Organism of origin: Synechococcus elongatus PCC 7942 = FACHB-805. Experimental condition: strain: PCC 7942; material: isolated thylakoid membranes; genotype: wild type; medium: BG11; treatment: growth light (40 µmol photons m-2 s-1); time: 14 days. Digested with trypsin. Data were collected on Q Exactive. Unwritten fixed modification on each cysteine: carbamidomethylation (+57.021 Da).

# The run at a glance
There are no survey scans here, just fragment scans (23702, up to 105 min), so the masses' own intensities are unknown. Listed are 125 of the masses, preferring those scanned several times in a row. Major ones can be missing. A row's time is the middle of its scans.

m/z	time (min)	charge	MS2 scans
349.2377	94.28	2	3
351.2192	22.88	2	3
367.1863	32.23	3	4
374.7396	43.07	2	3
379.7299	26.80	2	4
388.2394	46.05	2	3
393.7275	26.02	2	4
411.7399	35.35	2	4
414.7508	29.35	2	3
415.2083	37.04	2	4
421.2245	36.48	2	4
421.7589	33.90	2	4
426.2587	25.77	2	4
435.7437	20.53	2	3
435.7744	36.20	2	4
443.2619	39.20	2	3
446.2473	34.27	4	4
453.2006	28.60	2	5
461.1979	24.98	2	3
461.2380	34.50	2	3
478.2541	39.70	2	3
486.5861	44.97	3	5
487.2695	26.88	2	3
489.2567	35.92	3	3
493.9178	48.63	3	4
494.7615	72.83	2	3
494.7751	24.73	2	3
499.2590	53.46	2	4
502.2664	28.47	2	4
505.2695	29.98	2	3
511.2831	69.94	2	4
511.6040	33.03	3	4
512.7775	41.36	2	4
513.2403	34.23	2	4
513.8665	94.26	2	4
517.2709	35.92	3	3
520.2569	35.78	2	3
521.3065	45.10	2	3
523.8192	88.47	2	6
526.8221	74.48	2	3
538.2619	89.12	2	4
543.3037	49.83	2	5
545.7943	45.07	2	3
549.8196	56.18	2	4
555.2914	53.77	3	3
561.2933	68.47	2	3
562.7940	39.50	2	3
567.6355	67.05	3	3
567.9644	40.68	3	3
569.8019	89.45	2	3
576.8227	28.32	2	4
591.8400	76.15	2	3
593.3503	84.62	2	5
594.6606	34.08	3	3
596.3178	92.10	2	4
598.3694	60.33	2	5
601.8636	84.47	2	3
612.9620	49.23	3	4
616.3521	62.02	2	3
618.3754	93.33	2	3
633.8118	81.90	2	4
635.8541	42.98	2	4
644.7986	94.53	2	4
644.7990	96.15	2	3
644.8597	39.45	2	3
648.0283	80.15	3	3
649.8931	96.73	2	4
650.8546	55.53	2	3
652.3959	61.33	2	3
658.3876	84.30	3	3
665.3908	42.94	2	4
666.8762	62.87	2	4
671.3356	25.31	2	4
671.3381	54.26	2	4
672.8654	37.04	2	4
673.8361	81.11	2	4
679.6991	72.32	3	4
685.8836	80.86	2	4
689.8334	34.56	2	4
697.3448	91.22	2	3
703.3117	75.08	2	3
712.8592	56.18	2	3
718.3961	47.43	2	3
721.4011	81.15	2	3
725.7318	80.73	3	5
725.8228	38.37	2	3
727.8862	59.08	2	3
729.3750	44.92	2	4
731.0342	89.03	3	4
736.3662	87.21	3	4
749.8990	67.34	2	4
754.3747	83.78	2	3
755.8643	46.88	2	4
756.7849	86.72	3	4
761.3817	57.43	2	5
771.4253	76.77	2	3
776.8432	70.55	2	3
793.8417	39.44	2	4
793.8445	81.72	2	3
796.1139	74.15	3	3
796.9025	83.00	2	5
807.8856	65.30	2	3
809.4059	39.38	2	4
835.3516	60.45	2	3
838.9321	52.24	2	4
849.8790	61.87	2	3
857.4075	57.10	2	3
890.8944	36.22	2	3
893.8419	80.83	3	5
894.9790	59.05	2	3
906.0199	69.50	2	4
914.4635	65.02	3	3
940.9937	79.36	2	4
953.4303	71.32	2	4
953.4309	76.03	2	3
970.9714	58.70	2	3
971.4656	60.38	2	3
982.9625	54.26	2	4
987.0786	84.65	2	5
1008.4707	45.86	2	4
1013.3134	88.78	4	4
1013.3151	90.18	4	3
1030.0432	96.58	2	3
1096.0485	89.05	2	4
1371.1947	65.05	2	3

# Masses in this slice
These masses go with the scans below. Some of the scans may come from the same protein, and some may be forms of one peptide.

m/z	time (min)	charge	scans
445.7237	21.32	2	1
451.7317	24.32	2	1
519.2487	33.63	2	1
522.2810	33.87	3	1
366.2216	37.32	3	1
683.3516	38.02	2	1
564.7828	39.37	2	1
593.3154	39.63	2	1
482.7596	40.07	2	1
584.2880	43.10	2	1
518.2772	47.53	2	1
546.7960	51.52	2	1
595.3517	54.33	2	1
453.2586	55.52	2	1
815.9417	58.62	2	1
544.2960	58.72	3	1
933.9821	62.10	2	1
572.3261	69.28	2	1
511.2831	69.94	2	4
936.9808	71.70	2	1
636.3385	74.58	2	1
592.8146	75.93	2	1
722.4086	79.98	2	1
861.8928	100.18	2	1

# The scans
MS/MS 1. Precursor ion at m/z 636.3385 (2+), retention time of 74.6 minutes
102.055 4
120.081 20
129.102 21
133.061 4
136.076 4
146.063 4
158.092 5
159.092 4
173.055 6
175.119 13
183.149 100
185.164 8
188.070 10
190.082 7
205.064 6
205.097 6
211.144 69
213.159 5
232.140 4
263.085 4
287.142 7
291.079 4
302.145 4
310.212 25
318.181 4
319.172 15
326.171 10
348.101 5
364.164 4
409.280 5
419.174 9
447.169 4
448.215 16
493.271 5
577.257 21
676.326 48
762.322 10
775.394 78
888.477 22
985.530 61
Assignments:
- 102.055: imm(E)
- 146.063: a1
- 158.092: y1-17
- 175.119: y1
- 183.149: int(IP-28)
- 185.164: int(IV-28)
- 211.144: int(IP)
- 213.159: int(IV)
- 232.140: y2
- 287.142: b2
- 302.145: y3-17
- 310.212: int(PIV)
- 319.172: y3
- 409.280: int(PIVV)
- 448.215: y4
- 493.271: y9^2+
- 577.257: y5
- 676.326: y6
- 775.394: y7
- 888.477: y8
- 985.530: y9
Shortlist:
1) [+42.0106]-MIPIVVEESGR: 99%
From: ATP-dependent Clp protease proteolytic subunit 1 (clpP1, P54415)

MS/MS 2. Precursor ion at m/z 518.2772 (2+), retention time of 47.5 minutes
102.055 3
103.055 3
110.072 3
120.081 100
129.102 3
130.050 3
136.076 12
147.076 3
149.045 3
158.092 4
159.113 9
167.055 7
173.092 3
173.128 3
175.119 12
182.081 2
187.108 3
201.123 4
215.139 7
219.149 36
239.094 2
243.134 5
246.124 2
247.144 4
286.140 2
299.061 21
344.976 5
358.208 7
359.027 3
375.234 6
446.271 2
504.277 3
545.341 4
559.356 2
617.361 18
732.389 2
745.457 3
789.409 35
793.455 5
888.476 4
Assignments:
- 102.055: imm(E)
- 120.081: imm(F)
- 158.092: y1-17
- 173.128: int(SL-28)
- 175.119: y1
- 201.123: int(SL)
- 215.139: int(LE-28)
- 219.149: a2
- 243.134: int(LE)
- 247.144: b2
- 286.140: int(GDL)
- 358.208: y3-17
- 375.234: y3
- 504.277: y4
- 617.361: y5
- 732.389: y6
- 789.409: y7
- 888.476: y8
Shortlist:
1) FVGDLESLR: 99%
From: VanY D-Ala-D-Ala carboxypeptidase. Metallo peptidase. MEROPS family M15B (Synpcc7942_1672, Q31ML7)

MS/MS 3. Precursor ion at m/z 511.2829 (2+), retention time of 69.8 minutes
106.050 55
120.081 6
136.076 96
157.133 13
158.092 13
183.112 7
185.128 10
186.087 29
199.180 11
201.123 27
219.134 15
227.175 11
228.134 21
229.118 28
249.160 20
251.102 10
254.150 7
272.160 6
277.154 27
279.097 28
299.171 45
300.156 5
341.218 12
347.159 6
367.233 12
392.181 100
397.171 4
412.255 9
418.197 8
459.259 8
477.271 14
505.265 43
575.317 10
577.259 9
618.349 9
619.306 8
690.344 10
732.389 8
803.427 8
Assignments:
- 106.050: y1
- 136.076: imm(Y)
- 157.133: int(AL-28)
- 158.092: int(NA-28)
- 185.128: int(AL)
- 186.087: int(NA)
- 199.180: int(LI-28)
- 201.123: a2
- 219.134: y2
- 227.175: int(LI)
- 228.134: int(IN)
- 229.118: b2
- 249.160: int(YL-28)
- 251.102: int(DY-28)
- 272.160: y3-18
- 277.154: int(YL)
- 279.097: int(DY)
- 299.171: int(INA)
- 341.218: int(LIN)
- 392.181: b3
- 412.255: int(LINA)
- 477.271: a4
- 505.265: b4
- 618.349: b5
- 732.389: b6
- 803.427: b7
Shortlist:
1) IDYLINALS: 99%
From: C-phycocyanin alpha subunit (cpcA1, P13530) (or a close relative)

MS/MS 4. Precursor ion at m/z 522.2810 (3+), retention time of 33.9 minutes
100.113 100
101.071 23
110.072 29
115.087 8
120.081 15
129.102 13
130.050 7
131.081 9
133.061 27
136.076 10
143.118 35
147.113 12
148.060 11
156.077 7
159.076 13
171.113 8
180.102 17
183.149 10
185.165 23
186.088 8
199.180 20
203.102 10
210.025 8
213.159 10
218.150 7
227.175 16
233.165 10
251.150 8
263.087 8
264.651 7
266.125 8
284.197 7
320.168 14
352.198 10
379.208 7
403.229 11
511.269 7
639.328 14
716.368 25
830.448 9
Assignments:
- 101.071: imm(Q)
- 110.072: imm(H)
- 129.102: y1-18
- 147.113: y1
- 218.150: y2
- 320.168: b5^2+
- 403.229: y4
- 511.269: b4
- 639.328: b5
- 716.368: y8
Shortlist:
1) IM[+15.9949]IHQPLGGAQGQAK: 90%
From: ATP-dependent Clp protease proteolytic subunit 1 (clpP1, P54415)

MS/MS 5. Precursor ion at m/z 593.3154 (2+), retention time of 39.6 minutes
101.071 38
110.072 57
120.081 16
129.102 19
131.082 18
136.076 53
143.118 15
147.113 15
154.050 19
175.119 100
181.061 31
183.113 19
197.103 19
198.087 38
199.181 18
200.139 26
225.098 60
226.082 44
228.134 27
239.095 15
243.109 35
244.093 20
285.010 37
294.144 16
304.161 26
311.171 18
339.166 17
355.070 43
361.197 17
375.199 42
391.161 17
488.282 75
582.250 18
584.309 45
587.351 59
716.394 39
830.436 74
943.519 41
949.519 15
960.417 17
Assignments:
- 101.071: a1
- 175.119: y1
- 200.139: int(NL-28)
- 225.098: b2-18
- 226.082: b2-17
- 228.134: int(NL)
- 243.109: b2
- 244.093: int(NE)
- 304.161: y2
- 339.166: b3-17
- 375.199: y3
- 488.282: y4
- 582.250: b5-17
- 584.309: parent-18^2+
- 587.351: y5
- 716.394: y6
- 830.436: y7
- 943.519: y8
Shortlist:
1) QNLNEVLAER: 99%
From: ATP-dependent Clp protease proteolytic subunit 1 (clpP1, P54415)

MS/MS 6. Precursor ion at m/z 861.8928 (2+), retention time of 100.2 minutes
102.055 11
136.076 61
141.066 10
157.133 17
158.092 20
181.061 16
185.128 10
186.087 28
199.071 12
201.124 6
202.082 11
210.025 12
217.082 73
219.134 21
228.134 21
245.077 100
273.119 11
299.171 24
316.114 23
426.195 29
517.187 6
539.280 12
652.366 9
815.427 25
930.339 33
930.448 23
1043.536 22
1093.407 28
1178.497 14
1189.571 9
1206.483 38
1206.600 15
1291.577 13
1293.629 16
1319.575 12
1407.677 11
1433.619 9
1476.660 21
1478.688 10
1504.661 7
Relative to scan 3, this peptide measures about 701.22 Da heavier. Shared peaks include scan 3's y2. Moved by the same mass: scan 3's b2 to 930.339 (b8 here), b3 to 1093.407 (b9 here), b4 to 1206.483 (b10 here), b5 to 1319.575 (b11 here), b6 to 1433.619 (b12 here).
Assignments:
- 102.055: imm(E)
- 136.076: imm(Y)
- 157.133: int(AL-28)
- 158.092: int(AN-28)
- 185.128: int(AL)
- 186.087: int(AN)
- 201.124: y2-18
- 202.082: int(NS)
- 217.082: a2
- 219.134: y2
- 228.134: int(IN)
- 245.077: b2
- 273.119: int(ANS)
- 299.171: int(INA)
- 316.114: b3
- 517.187: b5
- 930.339: b8
- 930.448: y8
- 1043.536: y9
- 1093.407: b9
- 1178.497: a10
- 1189.571: y10-17
- 1206.483: b10
- 1206.600: y10
- 1291.577: a11
- 1293.629: y11
- 1319.575: b11
- 1407.677: y12
- 1433.619: b12
- 1476.660: a13
- 1504.661: b13
Shortlist:
1) DEANSYIDYLINALS with a sodium ion in place of a proton (+21.982 Da) (unlocalised): 90%
From: C-phycocyanin alpha subunit (cpcA1, P13530) (or a close relative)

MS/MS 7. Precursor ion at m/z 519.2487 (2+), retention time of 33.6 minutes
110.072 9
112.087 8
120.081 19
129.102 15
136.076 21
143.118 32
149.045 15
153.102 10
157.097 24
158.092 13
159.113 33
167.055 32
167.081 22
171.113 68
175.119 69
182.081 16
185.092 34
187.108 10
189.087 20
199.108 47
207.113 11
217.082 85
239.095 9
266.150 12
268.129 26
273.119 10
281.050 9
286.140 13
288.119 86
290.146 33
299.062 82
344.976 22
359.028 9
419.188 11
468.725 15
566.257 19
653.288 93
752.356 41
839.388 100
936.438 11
Assignments:
- 112.087: imm(R-17)
- 120.081: imm(F)
- 157.097: int(PS-28)
- 158.092: y1-17
- 159.113: int(SV-28)
- 167.081: int(PS-18)
- 171.113: a2
- 175.119: y1
- 185.092: int(PS)
- 187.108: int(SV)
- 199.108: b2
- 268.129: b3-18
- 273.119: y2-17
- 286.140: b3
- 290.146: y2
- 419.188: y3
- 468.725: y8^2+
- 566.257: y4
- 653.288: y5
- 752.356: y6
- 839.388: y7
- 936.438: y8
Shortlist:
1) TPSVSFEDR: 99%
From: Uncharacterized protein (Synpcc7942_0183, Q31RV4)

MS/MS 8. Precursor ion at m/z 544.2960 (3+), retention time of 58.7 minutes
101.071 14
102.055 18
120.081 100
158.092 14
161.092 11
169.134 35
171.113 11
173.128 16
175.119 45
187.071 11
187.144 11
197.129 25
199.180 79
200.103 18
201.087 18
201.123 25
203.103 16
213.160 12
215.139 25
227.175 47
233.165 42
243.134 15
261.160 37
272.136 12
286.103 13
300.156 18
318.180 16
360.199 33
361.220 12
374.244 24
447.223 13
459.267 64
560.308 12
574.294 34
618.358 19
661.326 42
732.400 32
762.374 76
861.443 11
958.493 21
Assignments:
- 102.055: imm(E)
- 120.081: imm(F)
- 158.092: y1-17
- 169.134: int(PV-28)
- 171.113: int(LG)
- 173.128: int(VT-28)
- 175.119: y1
- 187.071: int(GE)
- 197.129: int(PV)
- 199.180: a2
- 201.123: int(VT)
- 227.175: b2
- 233.165: int(IF-28)
- 261.160: int(IF)
- 272.136: y2-17
- 300.156: int(LGE)
- 318.180: int(FLG)
- 360.199: y3
- 374.244: b3
- 447.223: int(FLGE)
- 459.267: y4
- 574.294: y5
- 661.326: y6
- 762.374: y7
- 861.443: y8
- 958.493: y9
Shortlist:
1) IIFLGEPVTSDVANR: 99%
From: ATP-dependent Clp protease proteolytic subunit 1 (clpP1, P54415)

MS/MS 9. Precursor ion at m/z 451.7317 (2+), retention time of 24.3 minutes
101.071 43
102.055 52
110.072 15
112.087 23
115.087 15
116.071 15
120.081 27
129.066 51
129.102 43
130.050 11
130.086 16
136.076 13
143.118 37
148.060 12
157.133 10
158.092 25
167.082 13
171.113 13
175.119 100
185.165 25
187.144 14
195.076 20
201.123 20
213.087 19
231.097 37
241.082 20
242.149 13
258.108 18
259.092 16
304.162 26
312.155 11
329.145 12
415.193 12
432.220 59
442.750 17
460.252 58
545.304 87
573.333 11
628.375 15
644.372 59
Assignments:
- 101.071: imm(Q)
- 102.055: a1
- 112.087: imm(R-17)
- 158.092: y1-17
- 175.119: y1
- 231.097: a2
- 241.082: b2-18
- 242.149: int(LQ)
- 258.108: int(QE)
- 259.092: b2
- 304.162: y2
- 415.193: y3-17
- 432.220: y3
- 545.304: y4
- 644.372: y5
Shortlist:
1) EEVLQER: 99%
From: DUF2488 family protein (Synpcc7942_0988, Q31PK1)

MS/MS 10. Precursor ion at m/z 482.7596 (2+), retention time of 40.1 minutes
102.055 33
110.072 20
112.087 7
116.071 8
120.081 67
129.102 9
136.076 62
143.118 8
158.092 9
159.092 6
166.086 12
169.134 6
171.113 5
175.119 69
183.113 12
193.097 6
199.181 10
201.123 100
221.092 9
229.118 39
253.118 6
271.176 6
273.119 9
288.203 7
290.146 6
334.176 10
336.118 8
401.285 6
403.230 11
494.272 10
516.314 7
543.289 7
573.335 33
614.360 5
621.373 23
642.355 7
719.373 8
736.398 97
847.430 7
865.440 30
Assignments:
- 102.055: imm(E)
- 112.087: imm(R-17)
- 136.076: imm(Y)
- 143.118: int(GL-28)
- 158.092: y1-17
- 171.113: int(GL)
- 175.119: y1
- 193.097: int(YG-28)
- 201.123: a2
- 221.092: int(YG)
- 229.118: b2
- 273.119: y2-17
- 290.146: y2
- 334.176: int(YGL)
- 403.230: y3
- 516.314: y4
- 573.335: y5
- 719.373: y6-17
- 736.398: y6
- 847.430: y7-18
- 865.440: y7
Shortlist:
1) VEYGLIDR: 99%
From: ATP-dependent Clp protease proteolytic subunit 1 (clpP1, P54415) (or a close relative)

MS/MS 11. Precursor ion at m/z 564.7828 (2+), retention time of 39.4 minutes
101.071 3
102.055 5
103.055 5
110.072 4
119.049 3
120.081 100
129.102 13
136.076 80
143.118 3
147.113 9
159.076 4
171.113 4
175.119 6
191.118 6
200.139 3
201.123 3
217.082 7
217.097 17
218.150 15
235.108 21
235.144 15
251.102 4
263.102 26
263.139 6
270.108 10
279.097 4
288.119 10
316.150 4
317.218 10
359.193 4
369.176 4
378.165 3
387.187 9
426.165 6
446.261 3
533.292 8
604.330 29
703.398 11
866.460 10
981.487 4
Assignments: no ion series assigned
Shortlist: no confident match

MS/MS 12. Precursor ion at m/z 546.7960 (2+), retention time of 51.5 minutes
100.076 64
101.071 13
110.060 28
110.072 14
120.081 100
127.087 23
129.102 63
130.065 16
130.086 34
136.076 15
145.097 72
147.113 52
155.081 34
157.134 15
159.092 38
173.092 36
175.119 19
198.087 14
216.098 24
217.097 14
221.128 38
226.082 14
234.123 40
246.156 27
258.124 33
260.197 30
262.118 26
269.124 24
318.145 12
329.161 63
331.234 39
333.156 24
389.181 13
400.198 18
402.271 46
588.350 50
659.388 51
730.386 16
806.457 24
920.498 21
Assignments:
- 120.081: imm(F)
- 129.102: y1-18
- 130.086: y1-17
- 145.097: a2
- 147.113: y1
- 155.081: b2-18
- 159.092: imm(W)
- 173.092: b2
- 198.087: int(TN-18)
- 216.098: int(TN)
- 234.123: int(NF-28)
- 258.124: int(AW)
- 260.197: y2
- 262.118: int(NF)
- 269.124: b3-18
- 329.161: int(AWA)
- 331.234: y3
- 333.156: int(NFA)
- 400.198: int(AWAA)
- 402.271: y4
- 588.350: y5
- 659.388: y6
- 806.457: y7
- 920.498: y8
Shortlist:
1) ATNFAWAALK: 99%
From: Uncharacterized protein (Synpcc7942_0183, Q31RV4)

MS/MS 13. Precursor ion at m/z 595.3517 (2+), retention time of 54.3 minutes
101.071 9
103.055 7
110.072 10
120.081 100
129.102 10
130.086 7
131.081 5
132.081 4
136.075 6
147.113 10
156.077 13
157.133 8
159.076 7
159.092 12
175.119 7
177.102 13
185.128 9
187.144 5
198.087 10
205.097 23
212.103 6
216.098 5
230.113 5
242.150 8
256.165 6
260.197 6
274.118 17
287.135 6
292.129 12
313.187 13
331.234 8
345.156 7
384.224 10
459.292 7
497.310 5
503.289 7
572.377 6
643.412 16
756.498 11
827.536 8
Assignments:
- 101.071: imm(Q)
- 120.081: imm(F)
- 129.102: y1-18
- 130.086: y1-17
- 131.081: int(SA-28)
- 147.113: y1
- 157.133: int(AI-28)
- 159.076: int(SA)
- 177.102: a2
- 185.128: int(AI)
- 198.087: int(GSA-18)
- 205.097: b2
- 212.103: int(SAA-18)
- 216.098: int(GSA)
- 230.113: int(SAA)
- 242.150: int(LQ)
- 256.165: int(AAI)
- 260.197: y2
- 274.118: b3-18
- 287.135: int(GSAA)
- 292.129: b3
- 313.187: int(ALQ)
- 331.234: y3
- 345.156: b4-18
- 384.224: int(ALQA)
- 459.292: y4
- 572.377: y5
- 643.412: y6
- 756.498: y7
- 827.536: y8
Shortlist:
1) FGSAAIALQALK: 99%
From: non-specific serine/threonine protein kinase (Synpcc7942_0780, Q31Q57)

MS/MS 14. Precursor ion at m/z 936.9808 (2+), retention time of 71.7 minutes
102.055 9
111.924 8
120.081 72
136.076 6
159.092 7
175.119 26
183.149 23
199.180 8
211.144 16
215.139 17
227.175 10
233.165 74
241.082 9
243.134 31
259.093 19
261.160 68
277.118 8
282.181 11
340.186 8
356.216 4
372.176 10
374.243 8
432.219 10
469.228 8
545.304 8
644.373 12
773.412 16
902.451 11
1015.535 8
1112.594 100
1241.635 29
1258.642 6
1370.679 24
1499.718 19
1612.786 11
Against scan 9, the neutral mass is about 970.50 Da heavier. Shared peaks include scan 9's y1, y3, y4 and y5.
Assignments:
- 102.055: imm(E)
- 120.081: imm(F)
- 175.119: y1
- 183.149: int(PL-28)
- 199.180: int(LL-28)
- 211.144: int(PL)
- 215.139: int(LE-28)
- 227.175: int(LL)
- 233.165: a2
- 241.082: int(EE-18)
- 243.134: int(LE)
- 259.093: int(EE)
- 261.160: b2
- 340.186: int(EPL)
- 356.216: int(LLE)
- 372.176: int(LEE)
- 374.243: b3
- 432.219: y3
- 469.228: int(EEPL)
- 545.304: y4
- 644.373: y5
- 773.412: y6
- 902.451: y7
- 1015.535: y8
- 1112.594: y9
- 1241.635: y10
- 1370.679: y11
- 1499.718: y12
Shortlist:
1) FLLEEEPLEEVLQER: 99%
From: DUF2488 family protein (Synpcc7942_0988, Q31PK1)

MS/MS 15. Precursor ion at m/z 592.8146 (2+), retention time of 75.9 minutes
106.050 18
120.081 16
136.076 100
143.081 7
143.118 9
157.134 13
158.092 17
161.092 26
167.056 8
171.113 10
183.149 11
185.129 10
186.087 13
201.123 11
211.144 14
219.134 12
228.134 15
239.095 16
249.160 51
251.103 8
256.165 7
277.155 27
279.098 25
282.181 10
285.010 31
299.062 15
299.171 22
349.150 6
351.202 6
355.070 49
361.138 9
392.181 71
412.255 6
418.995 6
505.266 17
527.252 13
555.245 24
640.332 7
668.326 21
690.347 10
Relative to scan 3, this peptide measures about 163.06 Da heavier. Shared peaks include that scan's y1 and y2. Shifted by that mass: that scan's b2 to 392.181 (b3 here), b3 to 555.245 (b4 here), b4 to 668.326 (b5 here).
Assignments:
- 106.050: y1
- 136.076: imm(Y)
- 157.134: int(AL-28)
- 158.092: int(NA-28)
- 185.129: int(AL)
- 186.087: int(NA)
- 201.123: y2-18
- 219.134: y2
- 228.134: int(IN)
- 249.160: a2
- 251.103: int(DY-28)
- 277.155: b2
- 279.098: int(DY)
- 299.171: int(INA)
- 392.181: b3
- 412.255: int(LINA)
- 505.266: int(IDYL)
- 527.252: a4
- 555.245: b4
- 640.332: a5
- 668.326: b5
Shortlist:
1) YIDYLINALS: 99%
From: C-phycocyanin alpha subunit (cpcA1, P13530) (or a close relative)

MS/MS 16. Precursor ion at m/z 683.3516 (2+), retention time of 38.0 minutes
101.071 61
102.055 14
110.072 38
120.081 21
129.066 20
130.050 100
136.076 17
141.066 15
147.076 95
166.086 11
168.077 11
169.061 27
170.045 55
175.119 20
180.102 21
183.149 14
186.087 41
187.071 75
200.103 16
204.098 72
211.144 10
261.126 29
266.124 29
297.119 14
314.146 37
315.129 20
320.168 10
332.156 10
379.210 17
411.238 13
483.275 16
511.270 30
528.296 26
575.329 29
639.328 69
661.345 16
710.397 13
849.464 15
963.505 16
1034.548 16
Compared with scan 4, the neutral mass is about 199.13 Da lighter. Recurring here: scan 4's b4 and b5. Moved by the same mass: that scan's y4 to 204.098 (y2 here).
Assignments:
- 101.071: imm(Q)
- 110.072: imm(H)
- 129.066: y1-18
- 130.050: y1-17
- 147.076: y1
- 183.149: int(PL-28)
- 186.087: y2-18
- 187.071: y2-17
- 200.103: int(AQ)
- 204.098: y2
- 211.144: int(PL)
- 261.126: b2
- 266.124: int(HQ)
- 314.146: y3-18
- 315.129: y3-17
- 332.156: y3
- 379.210: int(IHQ)
- 483.275: a4
- 511.270: b4
- 575.329: b5-64
- 639.328: b5
- 849.464: b7
- 963.505: b9
- 1034.548: b10
Shortlist:
1) IM[+15.9949]IHQPLGGAQGQ: 99%
From: ATP-dependent Clp protease proteolytic subunit 1 (clpP1, P54415) (or a close relative)

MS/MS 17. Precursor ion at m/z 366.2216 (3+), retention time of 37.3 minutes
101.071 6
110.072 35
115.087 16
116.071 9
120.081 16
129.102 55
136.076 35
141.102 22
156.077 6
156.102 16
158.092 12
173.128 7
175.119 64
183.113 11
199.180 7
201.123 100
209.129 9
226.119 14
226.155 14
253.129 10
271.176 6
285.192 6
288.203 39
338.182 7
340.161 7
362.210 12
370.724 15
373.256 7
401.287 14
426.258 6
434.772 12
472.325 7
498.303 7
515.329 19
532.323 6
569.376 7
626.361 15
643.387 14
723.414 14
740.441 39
Assignments:
- 101.071: imm(Q)
- 158.092: y1-17
- 175.119: y1
- 201.123: a2
- 226.119: int(PQ)
- 226.155: int(KP)
- 271.176: y2-17
- 288.203: y2
- 340.161: int(PQN)
- 362.210: y6-17^2+
- 370.724: y6^2+
- 401.287: y3
- 426.258: y7-17^2+
- 434.772: y7^2+
- 498.303: y4-17
- 515.329: y4
- 626.361: y5-17
- 643.387: y5
- 723.414: y6-17
- 740.441: y6
Shortlist:
1) DIKPQNLIR: 99%
From: non-specific serine/threonine protein kinase (Synpcc7942_0780, Q31Q57)

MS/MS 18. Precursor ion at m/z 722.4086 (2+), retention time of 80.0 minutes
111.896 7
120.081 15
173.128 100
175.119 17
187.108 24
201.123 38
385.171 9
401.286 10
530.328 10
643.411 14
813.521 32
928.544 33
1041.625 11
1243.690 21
Assignments:
- 173.128: a2
- 175.119: y1
- 201.123: b2
- 385.171: b4-18
- 401.286: y3
- 530.328: y4
- 643.411: y5
- 813.521: y7
- 928.544: y8
- 1041.625: y9
- 1243.690: y11
Shortlist:
1) SLSDLDGLIEILR: 99%
From: DNA topoisomerase (ATP-hydrolyzing) (Synpcc7942_1694, Q31MJ5)

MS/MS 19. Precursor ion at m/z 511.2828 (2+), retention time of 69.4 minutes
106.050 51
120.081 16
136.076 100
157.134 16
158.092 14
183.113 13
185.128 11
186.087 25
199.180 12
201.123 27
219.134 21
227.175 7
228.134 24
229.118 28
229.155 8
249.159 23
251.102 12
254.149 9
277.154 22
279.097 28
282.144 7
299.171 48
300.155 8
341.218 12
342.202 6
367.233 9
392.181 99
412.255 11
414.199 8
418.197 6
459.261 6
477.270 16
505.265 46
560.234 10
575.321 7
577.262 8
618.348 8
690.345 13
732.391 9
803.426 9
Same precursor as scan 3 and at about the same time. Shared peaks include that scan's b2, b3, b4, b5, b6, b7, y1 and y2.
Assignments:
- 106.050: y1
- 136.076: imm(Y)
- 157.134: int(AL-28)
- 158.092: int(NA-28)
- 185.128: int(AL)
- 186.087: int(NA)
- 199.180: int(LI-28)
- 201.123: a2
- 219.134: y2
- 227.175: int(LI)
- 228.134: int(IN)
- 229.118: b2
- 249.159: int(YL-28)
- 251.102: int(DY-28)
- 277.154: int(YL)
- 279.097: int(DY)
- 299.171: int(INA)
- 341.218: int(LIN)
- 392.181: b3
- 412.255: int(LINA)
- 477.270: a4
- 505.265: b4
- 618.348: b5
- 732.391: b6
- 803.426: b7
Shortlist:
1) IDYLINALS: 99%
From: C-phycocyanin alpha subunit (cpcA1, P13530) (or a close relative)

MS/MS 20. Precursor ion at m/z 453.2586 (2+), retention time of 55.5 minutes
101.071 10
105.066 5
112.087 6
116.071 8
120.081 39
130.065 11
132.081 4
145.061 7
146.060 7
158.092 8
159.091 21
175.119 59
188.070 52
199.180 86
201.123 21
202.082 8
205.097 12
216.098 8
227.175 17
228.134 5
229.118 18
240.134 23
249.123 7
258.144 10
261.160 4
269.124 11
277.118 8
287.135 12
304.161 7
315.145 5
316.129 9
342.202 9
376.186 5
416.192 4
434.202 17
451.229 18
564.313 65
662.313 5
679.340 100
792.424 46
Assignments:
- 112.087: imm(R-17)
- 120.081: imm(F)
- 158.092: y1-17
- 175.119: y1
- 199.180: a2
- 201.123: int(LD-28)
- 227.175: b2
- 229.118: int(LD)
- 249.123: int(FE-28)
- 261.160: int(LF)
- 277.118: int(FE)
- 287.135: y2-17
- 304.161: y2
- 342.202: b3
- 376.186: int(DLF)
- 434.202: y3-17
- 451.229: y3
- 564.313: y4
- 662.313: y5-17
- 679.340: y5
- 792.424: y6
Shortlist:
1) ILDLFER: 99%
From: non-specific serine/threonine protein kinase (Synpcc7942_0780, Q31Q57)

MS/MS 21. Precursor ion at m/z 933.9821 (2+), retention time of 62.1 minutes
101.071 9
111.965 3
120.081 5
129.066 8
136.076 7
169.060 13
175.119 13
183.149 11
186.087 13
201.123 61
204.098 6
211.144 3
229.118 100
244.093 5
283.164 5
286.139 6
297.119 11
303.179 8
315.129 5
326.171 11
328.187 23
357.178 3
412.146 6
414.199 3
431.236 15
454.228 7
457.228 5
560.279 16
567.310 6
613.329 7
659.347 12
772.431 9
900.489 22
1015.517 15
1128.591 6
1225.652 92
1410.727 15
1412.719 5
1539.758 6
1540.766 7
Assignments:
- 101.071: imm(Q)
- 129.066: int(GA)
- 175.119: y1
- 183.149: int(PL-28)
- 186.087: int(GQ)
- 201.123: a2
- 211.144: int(PL)
- 229.118: b2
- 244.093: int(DQ)
- 286.139: int(VEG)
- 297.119: int(EGQ-18)
- 303.179: y3
- 315.129: int(EGQ)
- 326.171: int(PLD)
- 328.187: b3
- 357.178: int(LDQ)
- 414.199: int(VEGQ)
- 431.236: y4
- 454.228: int(QPLD)
- 457.228: b4
- 560.279: y5
- 567.310: int(PLDQL)
- 613.329: y11^2+
- 659.347: y6
- 772.431: y7
- 900.489: y8
- 1015.517: y9
- 1128.591: y10
- 1225.652: y11
- 1410.727: y13
Shortlist:
1) DLVEGQPLDQLVEQGAR: 99%
From: non-specific serine/threonine protein kinase (Synpcc7942_0780, Q31Q57)

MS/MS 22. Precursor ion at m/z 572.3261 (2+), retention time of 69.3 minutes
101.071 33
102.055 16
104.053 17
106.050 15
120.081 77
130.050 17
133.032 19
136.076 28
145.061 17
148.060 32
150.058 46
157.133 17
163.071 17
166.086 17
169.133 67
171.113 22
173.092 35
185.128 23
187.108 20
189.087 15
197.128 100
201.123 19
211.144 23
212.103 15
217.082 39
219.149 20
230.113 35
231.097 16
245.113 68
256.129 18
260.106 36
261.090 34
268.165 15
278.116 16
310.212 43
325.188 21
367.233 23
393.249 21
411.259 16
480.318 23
Assignments: no ion series assigned
Shortlist: unassigned

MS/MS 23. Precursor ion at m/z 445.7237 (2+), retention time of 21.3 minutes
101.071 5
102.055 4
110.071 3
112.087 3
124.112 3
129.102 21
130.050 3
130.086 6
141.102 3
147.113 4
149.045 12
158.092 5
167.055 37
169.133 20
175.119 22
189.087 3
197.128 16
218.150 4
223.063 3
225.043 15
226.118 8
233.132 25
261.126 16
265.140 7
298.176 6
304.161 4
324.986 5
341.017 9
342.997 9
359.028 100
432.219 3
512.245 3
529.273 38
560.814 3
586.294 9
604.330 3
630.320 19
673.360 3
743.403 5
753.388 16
Assignments:
- 101.071: imm(Q)
- 102.055: imm(E)
- 112.087: imm(R-17)
- 158.092: y1-17
- 175.119: y1
- 197.128: b2-64
- 233.132: a2
- 261.126: b2
- 265.140: y4^2+
- 298.176: b3-64
- 304.161: y2
- 432.219: y3
- 512.245: y4-17
- 529.273: y4
- 630.320: y5
- 743.403: y6
Shortlist:
1) M[+15.9949]LTPQER: 99%
From: Uncharacterized protein (Synpcc7942_0183, Q31RV4)

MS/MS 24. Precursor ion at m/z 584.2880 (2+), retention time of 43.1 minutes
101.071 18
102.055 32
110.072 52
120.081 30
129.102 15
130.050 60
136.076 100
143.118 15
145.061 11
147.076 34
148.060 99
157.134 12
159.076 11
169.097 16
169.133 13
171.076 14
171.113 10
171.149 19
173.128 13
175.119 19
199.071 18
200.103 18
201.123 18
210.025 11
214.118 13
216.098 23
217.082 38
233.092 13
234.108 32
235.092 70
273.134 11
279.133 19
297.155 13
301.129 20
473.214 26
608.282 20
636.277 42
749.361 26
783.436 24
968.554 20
Assignments:
- 102.055: imm(E)
- 110.072: imm(H)
- 130.050: y1-18
- 136.076: imm(Y)
- 148.060: y1
- 159.076: int(AS)
- 217.082: y2-18
- 235.092: y2
- 273.134: int(YH-28)
- 301.129: int(YH)
- 473.214: b4
- 608.282: a5
- 636.277: b5
- 749.361: b6
Shortlist:
1) ATYHYILASE: 99%
From: DUF2488 family protein (Synpcc7942_0988, Q31PK1)

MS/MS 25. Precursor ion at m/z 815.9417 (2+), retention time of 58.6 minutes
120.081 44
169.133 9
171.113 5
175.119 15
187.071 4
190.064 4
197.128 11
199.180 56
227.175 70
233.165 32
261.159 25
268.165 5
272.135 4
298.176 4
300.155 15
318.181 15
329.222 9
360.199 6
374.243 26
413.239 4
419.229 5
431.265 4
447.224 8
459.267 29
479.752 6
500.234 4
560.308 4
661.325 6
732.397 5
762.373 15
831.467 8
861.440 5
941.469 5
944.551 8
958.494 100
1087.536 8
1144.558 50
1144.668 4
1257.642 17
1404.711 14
Same neutral mass as scan 8, in a different charge state and at about the same time. Recurring here: that scan's b3, y1, y3, y4, y6, y7, y8 and y9.
Assignments:
- 120.081: imm(F)
- 169.133: int(PV-28)
- 171.113: int(LG)
- 175.119: y1
- 187.071: int(GE)
- 197.128: int(PV)
- 199.180: a2
- 227.175: b2
- 233.165: int(IF-28)
- 261.159: int(IF)
- 272.135: y2-17
- 298.176: int(PVT)
- 300.155: int(LGE)
- 318.181: int(FLG)
- 360.199: y3
- 374.243: b3
- 431.265: int(IFLG)
- 447.224: int(FLGE)
- 459.267: y4
- 479.752: y9^2+
- 500.234: int(PVTSD)
- 661.325: y6
- 762.373: y7
- 861.440: y8
- 941.469: y9-17
- 958.494: y9
- 1087.536: y10
- 1144.558: y11
- 1257.642: y12
- 1404.711: y13
Shortlist:
1) IIFLGEPVTSDVANR: 99%
From: ATP-dependent Clp protease proteolytic subunit 1 (clpP1, P54415)
Likely interfering peptide: LTAAESLLVNGSISVR [z=2] - y7 732.397, y8 831.467, y9 944.551, y11 1144.668

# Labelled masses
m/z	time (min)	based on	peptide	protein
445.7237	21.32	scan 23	M[+15.9949]LTPQER	Uncharacterized protein (Q31RV4)
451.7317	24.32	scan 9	EEVLQER	DUF2488 family protein (Q31PK1)
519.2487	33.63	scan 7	TPSVSFEDR	Uncharacterized protein (Q31RV4)
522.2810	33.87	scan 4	IM[+15.9949]IHQPLGGAQGQAK	clpP1
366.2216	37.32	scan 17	DIKPQNLIR	non-specific serine/threonine protein kinase (Q31Q57)
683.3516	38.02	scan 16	IM[+15.9949]IHQPLGGAQGQ	clpP1 (or a close relative)
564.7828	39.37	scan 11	unknown	-
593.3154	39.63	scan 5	QNLNEVLAER	clpP1
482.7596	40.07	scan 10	VEYGLIDR	clpP1 (or a close relative)
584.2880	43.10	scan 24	ATYHYILASE	DUF2488 family protein (Q31PK1)
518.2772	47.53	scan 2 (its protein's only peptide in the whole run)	FVGDLESLR	VanY D-Ala-D-Ala carboxypeptidase. Metallo peptidase. MEROPS family M15B (Q31ML7) (rests on one peptide)
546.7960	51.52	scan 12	ATNFAWAALK	Uncharacterized protein (Q31RV4)
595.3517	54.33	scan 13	FGSAAIALQALK	non-specific serine/threonine protein kinase (Q31Q57)
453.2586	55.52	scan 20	ILDLFER	non-specific serine/threonine protein kinase (Q31Q57)
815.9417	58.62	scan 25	IIFLGEPVTSDVANR	clpP1
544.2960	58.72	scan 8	IIFLGEPVTSDVANR	clpP1
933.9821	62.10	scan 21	DLVEGQPLDQLVEQGAR	non-specific serine/threonine protein kinase (Q31Q57)
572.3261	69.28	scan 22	unknown	-
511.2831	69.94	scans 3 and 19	IDYLINALS	cpcA1 (or a close relative)
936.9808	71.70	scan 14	FLLEEEPLEEVLQER	DUF2488 family protein (Q31PK1)
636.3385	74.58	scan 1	[+42.0106]-MIPIVVEESGR	clpP1
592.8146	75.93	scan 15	YIDYLINALS	cpcA1 (or a close relative)
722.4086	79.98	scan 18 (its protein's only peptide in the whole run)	SLSDLDGLIEILR	DNA topoisomerase (ATP-hydrolyzing) (Q31MJ5) (rests on one peptide)
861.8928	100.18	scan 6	DEANSYIDYLINALS with a sodium ion in place of a proton (+21.982 Da) (unlocalised)	cpcA1 (or a close relative)

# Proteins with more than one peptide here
- Scans 1, 4, 5, 8, 10, 16 and 25: 6 peptides of ATP-dependent Clp protease proteolytic subunit 1 (clpP1, P54415). These scans cover residues 1-11, 27-41, 118-132, 146-155 and 179-186 of its 197 residues. 2 of the peptides could also come from a close relative.
- Scans 3, 6, 15 and 19: 3 peptides of C-phycocyanin alpha subunit (cpcA1, P13530). These scans cover residues 149-163 of its 163 residues. Each could also come from a close relative.
- Scans 7, 12 and 23: 3 peptides of Uncharacterized protein (Synpcc7942_0183, Q31RV4). These scans cover residues 1-7 and 66-84 of its 129 residues.
- Scans 9, 14 and 24: 3 peptides of DUF2488 family protein (Synpcc7942_0988, Q31PK1). These scans cover residues 2-11 and 13-27 of its 108 residues.
- Scans 13, 17, 20 and 21: 4 peptides of non-specific serine/threonine protein kinase (Synpcc7942_0780, Q31Q57). These scans cover residues 55-61, 96-112, 143-151 and 255-266 of its 457 residues.